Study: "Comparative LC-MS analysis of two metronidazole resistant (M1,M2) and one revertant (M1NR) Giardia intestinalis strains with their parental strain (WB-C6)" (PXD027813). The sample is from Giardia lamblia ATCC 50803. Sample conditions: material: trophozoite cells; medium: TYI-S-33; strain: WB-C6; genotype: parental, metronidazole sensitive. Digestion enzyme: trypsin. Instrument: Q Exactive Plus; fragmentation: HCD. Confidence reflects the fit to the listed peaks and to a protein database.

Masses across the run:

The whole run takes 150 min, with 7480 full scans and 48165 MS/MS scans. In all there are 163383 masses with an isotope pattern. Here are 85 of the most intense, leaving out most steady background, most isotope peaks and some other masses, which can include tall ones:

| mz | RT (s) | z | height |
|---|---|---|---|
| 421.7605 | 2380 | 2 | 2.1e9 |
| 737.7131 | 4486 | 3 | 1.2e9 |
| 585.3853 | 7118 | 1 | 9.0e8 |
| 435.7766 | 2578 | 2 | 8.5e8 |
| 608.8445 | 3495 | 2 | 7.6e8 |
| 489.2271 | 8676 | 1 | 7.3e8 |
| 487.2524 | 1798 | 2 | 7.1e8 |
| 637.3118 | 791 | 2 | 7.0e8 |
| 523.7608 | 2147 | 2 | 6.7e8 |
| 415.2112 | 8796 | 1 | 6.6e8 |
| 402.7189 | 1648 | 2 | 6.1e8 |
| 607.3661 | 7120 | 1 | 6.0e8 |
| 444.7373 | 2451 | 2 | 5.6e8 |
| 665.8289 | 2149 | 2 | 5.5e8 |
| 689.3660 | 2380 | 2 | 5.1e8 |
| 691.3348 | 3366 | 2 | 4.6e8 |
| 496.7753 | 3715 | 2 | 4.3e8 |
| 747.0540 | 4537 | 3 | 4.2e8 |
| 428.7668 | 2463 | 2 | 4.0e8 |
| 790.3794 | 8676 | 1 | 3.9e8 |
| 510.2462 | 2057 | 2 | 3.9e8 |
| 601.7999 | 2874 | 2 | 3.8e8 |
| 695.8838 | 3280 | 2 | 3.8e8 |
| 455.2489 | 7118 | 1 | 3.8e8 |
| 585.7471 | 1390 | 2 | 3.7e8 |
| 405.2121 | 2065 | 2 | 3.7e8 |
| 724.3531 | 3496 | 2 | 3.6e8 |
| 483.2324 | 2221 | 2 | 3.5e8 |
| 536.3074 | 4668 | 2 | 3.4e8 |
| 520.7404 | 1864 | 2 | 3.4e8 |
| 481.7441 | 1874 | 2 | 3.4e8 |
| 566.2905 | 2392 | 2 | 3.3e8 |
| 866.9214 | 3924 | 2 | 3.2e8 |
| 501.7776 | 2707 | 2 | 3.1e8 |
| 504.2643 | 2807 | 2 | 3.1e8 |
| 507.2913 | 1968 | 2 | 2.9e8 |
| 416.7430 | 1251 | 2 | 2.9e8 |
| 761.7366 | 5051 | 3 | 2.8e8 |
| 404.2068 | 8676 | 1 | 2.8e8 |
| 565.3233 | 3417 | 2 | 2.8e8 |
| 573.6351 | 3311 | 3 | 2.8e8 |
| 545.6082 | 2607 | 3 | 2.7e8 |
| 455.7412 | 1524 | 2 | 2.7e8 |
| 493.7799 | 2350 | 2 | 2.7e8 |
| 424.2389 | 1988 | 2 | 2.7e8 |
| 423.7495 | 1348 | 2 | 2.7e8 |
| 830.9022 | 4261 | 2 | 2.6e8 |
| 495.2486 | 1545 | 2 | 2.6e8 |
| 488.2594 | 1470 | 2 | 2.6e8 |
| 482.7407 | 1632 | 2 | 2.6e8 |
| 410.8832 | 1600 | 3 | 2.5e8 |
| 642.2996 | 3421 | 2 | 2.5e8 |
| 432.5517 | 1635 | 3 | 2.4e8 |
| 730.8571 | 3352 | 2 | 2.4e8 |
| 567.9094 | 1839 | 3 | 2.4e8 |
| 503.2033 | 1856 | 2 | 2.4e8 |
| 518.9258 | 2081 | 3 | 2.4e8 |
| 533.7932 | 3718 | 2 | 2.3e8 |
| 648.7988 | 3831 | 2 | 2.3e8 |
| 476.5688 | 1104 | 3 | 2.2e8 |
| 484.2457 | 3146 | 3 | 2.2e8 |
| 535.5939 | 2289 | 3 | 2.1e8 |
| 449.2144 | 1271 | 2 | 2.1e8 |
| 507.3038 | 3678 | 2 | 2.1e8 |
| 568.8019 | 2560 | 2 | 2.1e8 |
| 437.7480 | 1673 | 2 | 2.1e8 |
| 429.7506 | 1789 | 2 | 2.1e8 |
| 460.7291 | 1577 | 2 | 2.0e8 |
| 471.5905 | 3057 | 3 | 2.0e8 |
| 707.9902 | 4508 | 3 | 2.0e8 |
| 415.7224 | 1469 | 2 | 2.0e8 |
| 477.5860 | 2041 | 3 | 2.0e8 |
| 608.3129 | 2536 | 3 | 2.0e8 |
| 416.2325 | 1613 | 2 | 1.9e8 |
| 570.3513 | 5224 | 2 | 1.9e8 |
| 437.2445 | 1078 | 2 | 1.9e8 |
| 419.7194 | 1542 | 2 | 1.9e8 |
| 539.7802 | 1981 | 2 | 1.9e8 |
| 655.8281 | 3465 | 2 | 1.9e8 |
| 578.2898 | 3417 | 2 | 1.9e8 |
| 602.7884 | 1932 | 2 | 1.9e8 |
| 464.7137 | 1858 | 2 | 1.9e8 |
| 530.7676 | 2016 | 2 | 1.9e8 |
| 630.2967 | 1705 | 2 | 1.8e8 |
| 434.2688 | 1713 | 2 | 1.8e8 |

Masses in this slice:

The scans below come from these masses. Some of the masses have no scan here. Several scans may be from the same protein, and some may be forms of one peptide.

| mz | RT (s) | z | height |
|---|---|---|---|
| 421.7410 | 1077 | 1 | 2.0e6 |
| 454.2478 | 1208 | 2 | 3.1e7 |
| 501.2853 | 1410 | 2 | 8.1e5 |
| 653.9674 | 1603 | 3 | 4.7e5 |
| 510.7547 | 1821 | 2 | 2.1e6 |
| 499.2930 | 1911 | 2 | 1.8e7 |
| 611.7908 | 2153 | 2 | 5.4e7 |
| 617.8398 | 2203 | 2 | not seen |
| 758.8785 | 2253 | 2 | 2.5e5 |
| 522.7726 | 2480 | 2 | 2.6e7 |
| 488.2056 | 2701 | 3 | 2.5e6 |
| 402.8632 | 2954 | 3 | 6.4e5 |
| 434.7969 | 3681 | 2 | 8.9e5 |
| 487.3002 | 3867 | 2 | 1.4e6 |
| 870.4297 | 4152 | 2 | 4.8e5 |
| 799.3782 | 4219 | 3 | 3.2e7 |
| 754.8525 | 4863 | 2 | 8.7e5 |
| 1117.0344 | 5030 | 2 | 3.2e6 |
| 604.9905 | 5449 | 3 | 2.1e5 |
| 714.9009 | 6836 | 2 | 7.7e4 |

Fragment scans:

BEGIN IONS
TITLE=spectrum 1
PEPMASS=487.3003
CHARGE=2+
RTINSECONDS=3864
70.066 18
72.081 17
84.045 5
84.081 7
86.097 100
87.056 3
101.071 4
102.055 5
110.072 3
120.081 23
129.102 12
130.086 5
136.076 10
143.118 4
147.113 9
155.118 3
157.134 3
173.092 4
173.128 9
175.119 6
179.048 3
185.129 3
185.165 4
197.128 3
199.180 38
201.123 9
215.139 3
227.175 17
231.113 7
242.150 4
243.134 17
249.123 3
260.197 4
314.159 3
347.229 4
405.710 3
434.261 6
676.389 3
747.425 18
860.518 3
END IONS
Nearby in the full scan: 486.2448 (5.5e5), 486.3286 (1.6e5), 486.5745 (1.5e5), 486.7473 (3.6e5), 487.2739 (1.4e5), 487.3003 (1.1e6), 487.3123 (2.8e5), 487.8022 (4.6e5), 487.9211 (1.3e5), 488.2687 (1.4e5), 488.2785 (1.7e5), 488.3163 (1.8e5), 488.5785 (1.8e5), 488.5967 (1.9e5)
Peak annotations: {"84.045": "Imm-E-H2O", "84.081": "Imm-K-NH3", "86.097": "Imm-L/I", "102.055": "Imm-E", "129.102": "y1-H2O", "130.086": "y1-NH3", "147.113": "y1", "157.134": "internal LA-CO", "173.128": "internal LS-CO", "185.129": "internal LA", "199.180": "a2", "201.123": "internal LS", "215.139": "internal EL-CO", "227.175": "b2", "243.134": "internal EL", "260.197": "y2", "347.229": "y3", "434.261": "y4", "676.389": "y6", "747.425": "y7"}
Top hit: LLAELSSLK (0.99)

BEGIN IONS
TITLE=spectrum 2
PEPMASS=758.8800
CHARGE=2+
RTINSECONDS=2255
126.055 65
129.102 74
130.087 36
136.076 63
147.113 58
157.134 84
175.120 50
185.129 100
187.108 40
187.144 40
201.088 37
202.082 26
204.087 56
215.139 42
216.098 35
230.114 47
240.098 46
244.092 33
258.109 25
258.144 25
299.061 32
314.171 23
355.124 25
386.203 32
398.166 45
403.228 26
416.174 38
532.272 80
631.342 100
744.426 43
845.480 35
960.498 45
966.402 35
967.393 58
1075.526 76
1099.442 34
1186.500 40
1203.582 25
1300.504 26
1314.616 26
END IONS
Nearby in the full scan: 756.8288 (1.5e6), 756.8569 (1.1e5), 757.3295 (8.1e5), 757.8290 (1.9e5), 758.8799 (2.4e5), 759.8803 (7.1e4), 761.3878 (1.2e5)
Peak annotations: {"129.102": "y1-H2O", "130.087": "y1-NH3", "147.113": "y1", "157.134": "a2", "185.129": "b2", "187.144": "internal TI-CO", "201.088": "internal AE", "215.139": "internal TI", "216.098": "internal QD-CO", "230.114": "internal EQ-CO", "240.098": "internal EQ-H2O", "244.092": "internal QD", "258.109": "internal EQ", "258.144": "y2-NH3", "314.171": "b3", "386.203": "y3-NH3", "403.228": "y3", "532.272": "y4", "631.342": "y5", "744.426": "y6", "845.480": "y7", "960.498": "y8", "1075.526": "y9", "1203.582": "y10", "1314.616": "y11-H2O"}
Top hit: IAEQDDTIVEQQK (0.99)

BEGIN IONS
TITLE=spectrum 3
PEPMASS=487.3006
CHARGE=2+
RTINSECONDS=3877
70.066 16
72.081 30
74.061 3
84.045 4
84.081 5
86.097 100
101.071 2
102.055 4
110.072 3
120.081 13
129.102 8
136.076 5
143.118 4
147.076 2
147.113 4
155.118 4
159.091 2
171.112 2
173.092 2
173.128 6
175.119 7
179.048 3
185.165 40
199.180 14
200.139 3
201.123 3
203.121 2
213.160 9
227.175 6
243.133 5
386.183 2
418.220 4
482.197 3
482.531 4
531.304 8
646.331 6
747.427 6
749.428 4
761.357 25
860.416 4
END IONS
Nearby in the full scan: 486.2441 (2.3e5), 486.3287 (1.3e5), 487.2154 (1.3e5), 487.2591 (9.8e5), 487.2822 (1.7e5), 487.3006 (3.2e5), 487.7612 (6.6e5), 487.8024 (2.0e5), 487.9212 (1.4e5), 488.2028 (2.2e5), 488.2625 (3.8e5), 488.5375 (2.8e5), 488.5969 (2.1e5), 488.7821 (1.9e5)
Same precursor as scan 1 and at about the same time. Recurring here: scan 1's b2, y1 and y7.
Peak annotations: {"84.045": "Imm-E-H2O", "84.081": "Imm-K-NH3", "86.097": "Imm-L/I", "102.055": "Imm-E", "129.102": "y1-H2O", "147.113": "y1", "199.180": "a2", "227.175": "b2", "747.427": "y7"}
Top hit: LLAELSSLK (0.75)

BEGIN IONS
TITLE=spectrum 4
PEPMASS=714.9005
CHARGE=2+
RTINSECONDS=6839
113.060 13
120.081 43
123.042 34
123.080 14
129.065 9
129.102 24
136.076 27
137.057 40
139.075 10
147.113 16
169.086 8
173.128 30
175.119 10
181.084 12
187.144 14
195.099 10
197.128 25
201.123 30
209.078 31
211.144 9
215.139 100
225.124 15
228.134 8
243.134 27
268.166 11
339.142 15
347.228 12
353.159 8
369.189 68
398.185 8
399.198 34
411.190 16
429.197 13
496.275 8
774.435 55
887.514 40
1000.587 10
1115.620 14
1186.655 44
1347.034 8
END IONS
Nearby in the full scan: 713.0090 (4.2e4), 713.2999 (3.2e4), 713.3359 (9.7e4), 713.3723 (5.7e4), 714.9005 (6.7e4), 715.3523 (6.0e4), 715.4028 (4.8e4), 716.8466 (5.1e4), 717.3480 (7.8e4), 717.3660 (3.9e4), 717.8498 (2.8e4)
Peak annotations: {"129.102": "y1-H2O", "147.113": "y1", "215.139": "a2", "225.124": "b2-H2O", "243.134": "b2", "347.228": "y3", "411.190": "b4-H2O", "429.197": "b4", "774.435": "y7", "887.514": "y8", "1000.587": "y9", "1115.620": "y10", "1186.655": "y11"}
Top hit: EIADLLDQLASLK (0.99)

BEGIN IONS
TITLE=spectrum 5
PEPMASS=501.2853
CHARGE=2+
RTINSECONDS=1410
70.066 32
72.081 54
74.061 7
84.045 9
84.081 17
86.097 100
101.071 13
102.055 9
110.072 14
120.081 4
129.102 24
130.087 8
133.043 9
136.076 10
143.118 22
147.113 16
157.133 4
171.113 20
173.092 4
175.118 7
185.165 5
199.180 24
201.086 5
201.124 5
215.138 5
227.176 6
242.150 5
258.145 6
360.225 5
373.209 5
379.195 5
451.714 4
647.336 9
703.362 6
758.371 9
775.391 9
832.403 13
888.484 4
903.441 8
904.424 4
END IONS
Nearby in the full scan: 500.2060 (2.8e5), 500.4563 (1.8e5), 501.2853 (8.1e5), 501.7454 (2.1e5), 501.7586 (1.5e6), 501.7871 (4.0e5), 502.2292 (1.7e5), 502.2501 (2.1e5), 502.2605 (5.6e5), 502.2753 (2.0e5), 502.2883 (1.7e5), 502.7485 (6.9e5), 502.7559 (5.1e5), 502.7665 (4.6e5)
Peak annotations: {"72.081": "Imm-V", "84.045": "Imm-Q-NH3", "84.081": "Imm-K-NH3", "86.097": "Imm-L/I", "101.071": "Imm-Q", "129.102": "y1-H2O", "130.087": "y1-NH3", "143.118": "internal AV-CO", "147.113": "y1", "171.113": "internal AV", "199.180": "a2", "227.176": "b2", "242.150": "internal LQ", "258.145": "y2-NH3", "379.195": "y7-H2O++", "647.336": "y6", "758.371": "y7-NH3", "775.391": "y7", "888.484": "y8"}
Top hit: ILQSDAVQK (0.99)

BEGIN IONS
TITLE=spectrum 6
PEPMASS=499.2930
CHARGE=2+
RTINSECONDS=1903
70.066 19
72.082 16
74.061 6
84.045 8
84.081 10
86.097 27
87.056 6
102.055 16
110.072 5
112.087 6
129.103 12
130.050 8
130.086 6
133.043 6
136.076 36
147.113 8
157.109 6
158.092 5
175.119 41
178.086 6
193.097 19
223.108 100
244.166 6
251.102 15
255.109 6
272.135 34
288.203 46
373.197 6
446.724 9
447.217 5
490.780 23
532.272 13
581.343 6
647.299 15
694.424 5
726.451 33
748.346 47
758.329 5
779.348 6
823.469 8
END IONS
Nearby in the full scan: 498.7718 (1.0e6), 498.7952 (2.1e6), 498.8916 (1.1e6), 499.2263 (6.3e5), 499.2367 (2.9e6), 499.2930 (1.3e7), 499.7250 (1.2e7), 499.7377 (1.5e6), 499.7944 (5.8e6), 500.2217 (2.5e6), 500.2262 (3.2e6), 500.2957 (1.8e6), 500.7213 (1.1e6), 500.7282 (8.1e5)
Peak annotations: {"70.066": "Imm-P", "72.082": "Imm-V", "84.045": "Imm-E-H2O", "86.097": "Imm-L/I", "102.055": "Imm-E", "112.087": "Imm-R-NH3", "157.109": "y1-H2O", "158.092": "y1-NH3", "175.119": "y1", "255.109": "b2-NH3", "272.135": "b2", "490.780": "p-NH3++", "581.343": "b5", "694.424": "b6", "726.451": "y6", "823.469": "b7"}
Top hit: RDPLVIER (0.99)

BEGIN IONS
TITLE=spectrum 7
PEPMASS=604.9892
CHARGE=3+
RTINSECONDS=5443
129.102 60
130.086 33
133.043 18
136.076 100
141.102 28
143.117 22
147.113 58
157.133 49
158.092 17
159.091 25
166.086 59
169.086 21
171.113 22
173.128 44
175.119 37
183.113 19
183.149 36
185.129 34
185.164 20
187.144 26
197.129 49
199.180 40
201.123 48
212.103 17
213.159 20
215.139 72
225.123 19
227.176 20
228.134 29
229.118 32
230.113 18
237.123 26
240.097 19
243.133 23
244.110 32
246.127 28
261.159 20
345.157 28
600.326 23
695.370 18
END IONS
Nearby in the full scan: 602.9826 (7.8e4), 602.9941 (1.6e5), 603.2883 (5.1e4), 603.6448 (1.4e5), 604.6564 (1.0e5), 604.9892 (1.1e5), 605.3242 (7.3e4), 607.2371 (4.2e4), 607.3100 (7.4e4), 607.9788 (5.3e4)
Peak annotations: {"129.102": "y1-H2O", "130.086": "y1-NH3", "136.076": "Imm-Y", "147.113": "y1", "166.086": "y3-NH3++", "185.164": "a2", "213.159": "b2", "695.370": "y6"}
Top hit: VLAQIYDAPFYAINSK (0.30) or VLAQLYDAPFYAINSK (0.30)

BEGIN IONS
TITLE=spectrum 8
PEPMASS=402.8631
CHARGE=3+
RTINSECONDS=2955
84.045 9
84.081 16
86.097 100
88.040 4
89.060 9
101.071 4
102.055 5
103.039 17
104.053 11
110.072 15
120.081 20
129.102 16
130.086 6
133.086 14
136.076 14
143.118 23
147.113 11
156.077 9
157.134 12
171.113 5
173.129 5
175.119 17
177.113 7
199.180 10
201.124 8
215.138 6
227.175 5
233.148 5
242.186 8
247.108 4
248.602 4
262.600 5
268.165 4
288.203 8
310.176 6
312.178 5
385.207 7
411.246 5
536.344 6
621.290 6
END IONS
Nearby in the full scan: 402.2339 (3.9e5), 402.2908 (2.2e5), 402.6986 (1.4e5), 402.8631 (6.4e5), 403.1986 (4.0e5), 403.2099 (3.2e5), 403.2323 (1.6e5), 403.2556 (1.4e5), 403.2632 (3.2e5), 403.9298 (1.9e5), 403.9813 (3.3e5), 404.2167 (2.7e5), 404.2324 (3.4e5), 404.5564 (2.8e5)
Peak annotations: {"84.045": "Imm-E-H2O", "86.097": "Imm-L/I", "101.071": "a1", "102.055": "Imm-E", "104.053": "Imm-M", "110.072": "Imm-H", "136.076": "Imm-Y", "175.119": "y1", "312.178": "y2", "411.246": "y3"}
Top hit: QYIEMMVHR (0.90)

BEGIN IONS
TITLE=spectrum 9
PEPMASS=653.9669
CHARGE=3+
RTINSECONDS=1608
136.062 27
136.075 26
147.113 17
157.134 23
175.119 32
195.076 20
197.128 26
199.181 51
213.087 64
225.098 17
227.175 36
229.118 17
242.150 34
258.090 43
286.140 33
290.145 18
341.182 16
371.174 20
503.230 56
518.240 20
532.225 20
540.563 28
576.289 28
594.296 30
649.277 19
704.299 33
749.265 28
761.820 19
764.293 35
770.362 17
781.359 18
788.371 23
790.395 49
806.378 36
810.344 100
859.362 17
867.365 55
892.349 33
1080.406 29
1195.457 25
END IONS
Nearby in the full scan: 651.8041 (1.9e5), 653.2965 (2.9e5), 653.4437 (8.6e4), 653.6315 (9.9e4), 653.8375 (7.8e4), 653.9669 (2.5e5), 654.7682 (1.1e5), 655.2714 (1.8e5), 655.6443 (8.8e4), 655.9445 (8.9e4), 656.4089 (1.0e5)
Peak annotations: {"175.119": "y1", "290.145": "y2", "749.265": "y6", "1080.406": "y9", "1195.457": "y10"}
Top hit: KLDHVVADTTENDDDDR isolated at M+2 (0.55)

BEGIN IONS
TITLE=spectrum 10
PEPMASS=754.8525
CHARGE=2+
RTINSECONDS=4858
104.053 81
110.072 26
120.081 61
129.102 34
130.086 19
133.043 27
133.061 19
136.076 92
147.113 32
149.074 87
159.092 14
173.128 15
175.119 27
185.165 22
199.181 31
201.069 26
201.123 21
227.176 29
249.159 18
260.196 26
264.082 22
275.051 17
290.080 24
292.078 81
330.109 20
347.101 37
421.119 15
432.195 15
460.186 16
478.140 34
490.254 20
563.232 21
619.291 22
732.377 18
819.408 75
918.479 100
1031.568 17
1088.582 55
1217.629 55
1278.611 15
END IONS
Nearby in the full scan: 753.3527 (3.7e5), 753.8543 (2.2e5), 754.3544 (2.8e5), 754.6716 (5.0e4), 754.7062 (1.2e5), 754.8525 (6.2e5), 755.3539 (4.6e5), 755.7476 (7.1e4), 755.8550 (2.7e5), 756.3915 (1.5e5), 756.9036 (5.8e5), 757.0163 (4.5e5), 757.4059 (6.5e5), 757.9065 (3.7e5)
Peak annotations: {"104.053": "Imm-M", "129.102": "y1-H2O", "130.086": "y1-NH3", "133.043": "Imm-C(cam)", "147.113": "y1", "173.128": "internal SL-CO", "201.123": "internal SL", "260.196": "y2", "264.082": "a2", "290.080": "internal C(+57.02)E", "292.078": "b2", "347.101": "internal C(+57.02)EG", "421.119": "b3", "460.186": "internal C(+57.02)EGI", "478.140": "b4", "490.254": "y4", "619.291": "y5", "732.377": "y6", "819.408": "y7", "918.479": "y8", "1031.568": "y9", "1088.582": "y10", "1217.629": "y11"}
Top hit: MC(+57.02)EGIVSLEDDLK (0.99)

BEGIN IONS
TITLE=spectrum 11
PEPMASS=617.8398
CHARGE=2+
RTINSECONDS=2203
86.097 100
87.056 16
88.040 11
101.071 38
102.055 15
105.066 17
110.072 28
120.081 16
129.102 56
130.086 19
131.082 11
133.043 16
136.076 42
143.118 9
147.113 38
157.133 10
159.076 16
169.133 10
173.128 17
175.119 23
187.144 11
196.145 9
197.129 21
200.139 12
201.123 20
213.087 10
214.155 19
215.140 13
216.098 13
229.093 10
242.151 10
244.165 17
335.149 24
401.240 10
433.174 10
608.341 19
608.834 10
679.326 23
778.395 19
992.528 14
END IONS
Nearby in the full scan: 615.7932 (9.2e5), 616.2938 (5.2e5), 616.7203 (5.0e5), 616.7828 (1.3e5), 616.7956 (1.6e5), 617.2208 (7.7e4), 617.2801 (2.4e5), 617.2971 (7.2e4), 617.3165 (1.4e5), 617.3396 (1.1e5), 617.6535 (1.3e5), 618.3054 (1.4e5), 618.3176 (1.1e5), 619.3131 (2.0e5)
Peak annotations: {"86.097": "Imm-L/I", "101.071": "a1", "102.055": "Imm-E", "129.102": "y1-H2O", "130.086": "y1-NH3", "147.113": "y1", "214.155": "a2", "242.151": "b2", "679.326": "y6", "778.395": "y7", "992.528": "y9"}
Top hit: QLTIVTQSSEK isolated at M+1 (0.70)

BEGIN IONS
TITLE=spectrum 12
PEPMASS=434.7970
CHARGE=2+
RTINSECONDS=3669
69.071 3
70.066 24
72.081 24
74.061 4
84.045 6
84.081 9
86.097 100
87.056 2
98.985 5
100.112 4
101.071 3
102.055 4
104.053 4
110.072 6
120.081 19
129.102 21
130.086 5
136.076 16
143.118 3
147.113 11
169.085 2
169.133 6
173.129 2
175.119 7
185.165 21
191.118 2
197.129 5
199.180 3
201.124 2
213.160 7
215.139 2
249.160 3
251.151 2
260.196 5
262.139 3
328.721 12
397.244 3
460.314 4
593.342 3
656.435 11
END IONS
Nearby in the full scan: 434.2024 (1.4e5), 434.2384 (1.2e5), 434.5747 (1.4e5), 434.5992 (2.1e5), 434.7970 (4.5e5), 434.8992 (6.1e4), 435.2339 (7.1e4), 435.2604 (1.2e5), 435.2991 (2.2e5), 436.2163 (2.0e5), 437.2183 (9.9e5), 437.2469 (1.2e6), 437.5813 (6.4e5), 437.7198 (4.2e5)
Peak annotations: {"70.066": "Imm-P", "72.081": "Imm-V", "84.081": "Imm-K-NH3", "86.097": "Imm-L/I", "129.102": "y1-H2O", "130.086": "y1-NH3", "147.113": "y1", "169.133": "internal VP-CO", "173.129": "internal SL-CO", "185.165": "a2", "197.129": "internal VP", "201.124": "internal SL", "213.160": "b2", "260.196": "y2", "328.721": "y6++", "397.244": "internal PVSL", "460.314": "y4", "656.435": "y6"}
Top hit: IVPVSLLK (0.55)

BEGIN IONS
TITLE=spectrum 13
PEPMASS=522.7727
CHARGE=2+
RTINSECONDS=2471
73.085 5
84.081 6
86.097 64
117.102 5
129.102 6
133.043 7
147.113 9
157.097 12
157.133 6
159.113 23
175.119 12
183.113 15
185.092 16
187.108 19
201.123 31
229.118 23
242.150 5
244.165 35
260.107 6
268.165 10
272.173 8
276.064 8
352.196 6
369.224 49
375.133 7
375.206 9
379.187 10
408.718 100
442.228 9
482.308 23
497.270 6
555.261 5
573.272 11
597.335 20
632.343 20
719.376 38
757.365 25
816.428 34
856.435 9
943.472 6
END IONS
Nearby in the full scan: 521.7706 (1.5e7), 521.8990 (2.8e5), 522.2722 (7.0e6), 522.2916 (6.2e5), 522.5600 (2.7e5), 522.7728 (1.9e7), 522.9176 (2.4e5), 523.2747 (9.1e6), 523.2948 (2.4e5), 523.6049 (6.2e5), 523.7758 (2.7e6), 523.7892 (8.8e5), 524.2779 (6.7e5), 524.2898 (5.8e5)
Peak annotations: {"84.081": "Imm-K-NH3", "86.097": "Imm-L/I", "129.102": "y1-H2O", "147.113": "y1", "157.097": "internal PS-CO", "185.092": "internal PS", "201.123": "a2", "229.118": "b2", "244.165": "y2", "375.206": "y3", "408.718": "y8++", "442.228": "internal PSGTV", "573.272": "internal PSGTVM", "632.343": "y6", "719.376": "y7", "816.428": "y8"}
Top hit: LDPSGTVMPK (0.99)
Probable second peptide in the scan: VSVC(+57.02)DIPPR [z=2] - y1 175.119, b2 187.108, y2 272.173, y3 369.224, y4 482.308, y5 597.335, y6 757.365, y7 856.435, y8 943.472

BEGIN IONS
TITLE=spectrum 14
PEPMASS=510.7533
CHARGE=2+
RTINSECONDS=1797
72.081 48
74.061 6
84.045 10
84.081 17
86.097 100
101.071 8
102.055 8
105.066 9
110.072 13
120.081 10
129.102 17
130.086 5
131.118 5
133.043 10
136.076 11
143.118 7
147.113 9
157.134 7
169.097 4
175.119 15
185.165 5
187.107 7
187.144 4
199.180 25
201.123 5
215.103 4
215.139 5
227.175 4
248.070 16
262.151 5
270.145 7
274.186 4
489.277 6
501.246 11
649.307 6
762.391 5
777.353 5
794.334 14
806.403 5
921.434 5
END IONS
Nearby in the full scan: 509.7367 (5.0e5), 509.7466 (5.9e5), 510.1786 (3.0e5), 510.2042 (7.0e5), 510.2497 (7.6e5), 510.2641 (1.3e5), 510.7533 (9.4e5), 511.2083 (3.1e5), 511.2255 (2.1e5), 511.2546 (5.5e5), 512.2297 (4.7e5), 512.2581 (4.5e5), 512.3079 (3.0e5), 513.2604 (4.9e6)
Peak annotations: {"84.045": "Imm-E-H2O", "86.097": "Imm-L/I", "101.071": "a1", "102.055": "Imm-E", "133.043": "Imm-C(cam)", "175.119": "y1", "262.151": "y2", "489.277": "y4", "501.246": "p-H2O++", "649.307": "y5", "762.391": "y6"}
Top hit: QELC(+57.02)NLSR isolated at M+1 (0.85)

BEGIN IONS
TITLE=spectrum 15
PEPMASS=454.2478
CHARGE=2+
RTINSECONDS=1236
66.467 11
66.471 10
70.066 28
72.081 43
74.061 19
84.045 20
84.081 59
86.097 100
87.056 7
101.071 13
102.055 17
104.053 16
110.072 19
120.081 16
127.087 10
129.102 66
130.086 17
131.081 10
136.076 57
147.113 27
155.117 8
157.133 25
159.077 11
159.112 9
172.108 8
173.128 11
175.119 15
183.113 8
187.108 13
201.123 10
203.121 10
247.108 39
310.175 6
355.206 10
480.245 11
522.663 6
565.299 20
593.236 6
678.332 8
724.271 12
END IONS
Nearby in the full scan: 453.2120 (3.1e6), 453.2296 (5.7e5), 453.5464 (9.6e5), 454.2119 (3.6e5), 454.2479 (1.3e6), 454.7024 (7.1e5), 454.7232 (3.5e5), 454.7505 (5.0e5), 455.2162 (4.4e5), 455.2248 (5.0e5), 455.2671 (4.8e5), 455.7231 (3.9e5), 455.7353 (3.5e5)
Peak annotations: {"70.066": "Imm-P", "72.081": "Imm-V", "84.081": "Imm-K-NH3", "120.081": "Imm-F", "129.102": "y1-H2O", "130.086": "y1-NH3", "147.113": "y1", "565.299": "y5"}
Top hit: KVDPFSSK (0.90)

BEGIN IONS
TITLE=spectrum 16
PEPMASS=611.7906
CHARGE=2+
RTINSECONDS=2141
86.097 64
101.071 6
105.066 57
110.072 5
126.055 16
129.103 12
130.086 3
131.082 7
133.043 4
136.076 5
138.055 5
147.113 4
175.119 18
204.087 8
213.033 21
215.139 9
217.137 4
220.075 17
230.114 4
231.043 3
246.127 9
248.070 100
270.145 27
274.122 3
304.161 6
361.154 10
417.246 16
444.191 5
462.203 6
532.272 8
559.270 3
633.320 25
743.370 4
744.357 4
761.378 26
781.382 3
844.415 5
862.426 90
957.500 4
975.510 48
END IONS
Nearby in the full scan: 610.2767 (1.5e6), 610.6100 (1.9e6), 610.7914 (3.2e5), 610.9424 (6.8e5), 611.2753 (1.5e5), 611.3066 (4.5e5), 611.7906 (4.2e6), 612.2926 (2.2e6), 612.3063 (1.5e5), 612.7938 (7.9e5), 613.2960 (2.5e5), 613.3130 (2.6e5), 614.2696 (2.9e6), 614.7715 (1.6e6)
Peak annotations: {"86.097": "Imm-L/I", "101.071": "Imm-Q", "133.043": "Imm-C(cam)", "175.119": "y1", "215.139": "internal IT", "220.075": "a2", "230.114": "internal TQ", "246.127": "internal C(+57.02)I-CO", "248.070": "b2", "274.122": "internal C(+57.02)I", "304.161": "y2", "361.154": "b3", "417.246": "y3", "444.191": "b4-H2O", "462.203": "b4", "532.272": "y4", "559.270": "y9-H2O++", "633.320": "y5", "743.370": "y6-H2O", "744.357": "y6-NH3", "761.378": "y6", "844.415": "y7-H2O", "862.426": "y7", "957.500": "y8-H2O", "975.510": "y8"}
Top hit: SC(+57.02)ITQTDIER (0.99)

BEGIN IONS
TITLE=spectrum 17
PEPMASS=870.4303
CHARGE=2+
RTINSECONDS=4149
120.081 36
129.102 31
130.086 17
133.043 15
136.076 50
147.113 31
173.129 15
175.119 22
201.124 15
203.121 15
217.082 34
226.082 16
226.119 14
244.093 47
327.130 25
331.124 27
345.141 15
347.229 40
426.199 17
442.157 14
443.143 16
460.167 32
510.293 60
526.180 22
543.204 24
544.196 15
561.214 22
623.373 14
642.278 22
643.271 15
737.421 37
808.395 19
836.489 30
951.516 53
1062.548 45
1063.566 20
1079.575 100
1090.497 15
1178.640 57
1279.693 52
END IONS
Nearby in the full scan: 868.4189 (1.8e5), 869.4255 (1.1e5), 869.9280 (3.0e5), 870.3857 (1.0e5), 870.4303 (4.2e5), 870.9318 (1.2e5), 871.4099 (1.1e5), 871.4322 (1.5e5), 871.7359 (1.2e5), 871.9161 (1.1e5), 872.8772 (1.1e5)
Peak annotations: {"129.102": "y1-H2O", "130.086": "y1-NH3", "136.076": "Imm-Y", "147.113": "y1", "173.129": "internal TV-CO", "201.124": "internal TV", "217.082": "b2", "226.082": "internal NE-H2O", "244.093": "internal NE", "327.130": "internal NET-H2O", "331.124": "b3", "345.141": "internal NET", "347.229": "y3", "442.157": "b4-H2O", "443.143": "b4-NH3", "460.167": "b4", "510.293": "y4", "543.204": "b5-H2O", "561.214": "b5", "623.373": "y5", "642.278": "b6-H2O", "737.421": "y6", "836.489": "y7", "951.516": "y8", "1062.548": "y9-NH3", "1079.575": "y9", "1178.640": "y10", "1279.693": "y11"}
Top hit: TDNETVQDVNIYSLK isolated at M+1 (0.99)

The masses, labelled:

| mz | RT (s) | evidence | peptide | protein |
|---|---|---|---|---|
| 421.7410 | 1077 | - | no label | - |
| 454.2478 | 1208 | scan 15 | KVDPFSSK | Large ribosomal subunit protein uL4 (A8B7H8) |
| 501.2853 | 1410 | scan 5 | ILQSDAVQK | Large ribosomal subunit protein uL4 (A8B7H8) |
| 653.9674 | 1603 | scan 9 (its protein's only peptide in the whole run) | KLDHVVADTTENDDDDR isolated at M+2 (uncertain) | Uncharacterized protein (A8BIX5), if the peptide is right (rests on one peptide) |
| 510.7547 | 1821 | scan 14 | QELC(+57.02)NLSR isolated at M+1 | Uncharacterized protein (A0A644F8Q4) |
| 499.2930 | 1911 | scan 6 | RDPLVIER | Large ribosomal subunit protein uL4 (A8B7H8) |
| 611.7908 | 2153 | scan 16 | SC(+57.02)ITQTDIER | Large ribosomal subunit protein uL4 (A8B7H8) |
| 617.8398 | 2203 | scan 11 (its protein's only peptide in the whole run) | QLTIVTQSSEK isolated at M+1 (uncertain) | Uncharacterized protein (A8BIX5), if the peptide is right (rests on one peptide) |
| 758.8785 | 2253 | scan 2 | IAEQDDTIVEQQK | Coiled-coil protein (A0A644F6U9) |
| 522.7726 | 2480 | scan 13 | LDPSGTVMPK | Large ribosomal subunit protein uL4 (A8B7H8) |
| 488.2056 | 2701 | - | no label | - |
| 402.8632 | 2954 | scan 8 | QYIEMMVHR | Uncharacterized protein (A0A644F8Q4) |
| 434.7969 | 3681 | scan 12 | IVPVSLLK (uncertain) | Uncharacterized protein (A0A644F8Q4), if the peptide is right |
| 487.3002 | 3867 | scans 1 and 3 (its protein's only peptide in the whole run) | LLAELSSLK | Uncharacterized protein (A8B590) (rests on one peptide) |
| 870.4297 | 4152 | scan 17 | TDNETVQDVNIYSLK isolated at M+1 | Uncharacterized protein (A0A644F8Q4) |
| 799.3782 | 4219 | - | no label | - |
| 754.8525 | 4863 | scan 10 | MC(+57.02)EGIVSLEDDLK | Uncharacterized protein (A0A644F8Q4) |
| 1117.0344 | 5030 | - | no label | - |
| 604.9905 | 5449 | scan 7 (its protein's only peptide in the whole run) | VLAQIYDAPFYAINSK (only a guess) | Uncharacterized protein (A8BIX5), if the peptide is right (rests on one peptide) |
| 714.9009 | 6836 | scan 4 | EIADLLDQLASLK | Coiled-coil protein (A0A644F6U9) |

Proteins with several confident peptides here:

- Scans 2 and 4: 2 peptides of Coiled-coil protein (GL50803_0041258, A0A644F6U9). These scans cover residues 321-346 of its 2092 residues.
- Scans 5, 6, 13, 15 and 16: 5 peptides of Large ribosomal subunit protein uL4 (GL50803_0017547, A8B7H8). These scans cover residues 262-280, 286-301 and 307-316 of its 316 residues.
- Scans 8, 10, 14 and 17: 4 peptides of Uncharacterized protein (GL50803_0016954, A0A644F8Q4). These scans cover residues 9-16, 722-736, 851-859 and 1098-1110 of its 1133 residues. Scan 12 may belong here too.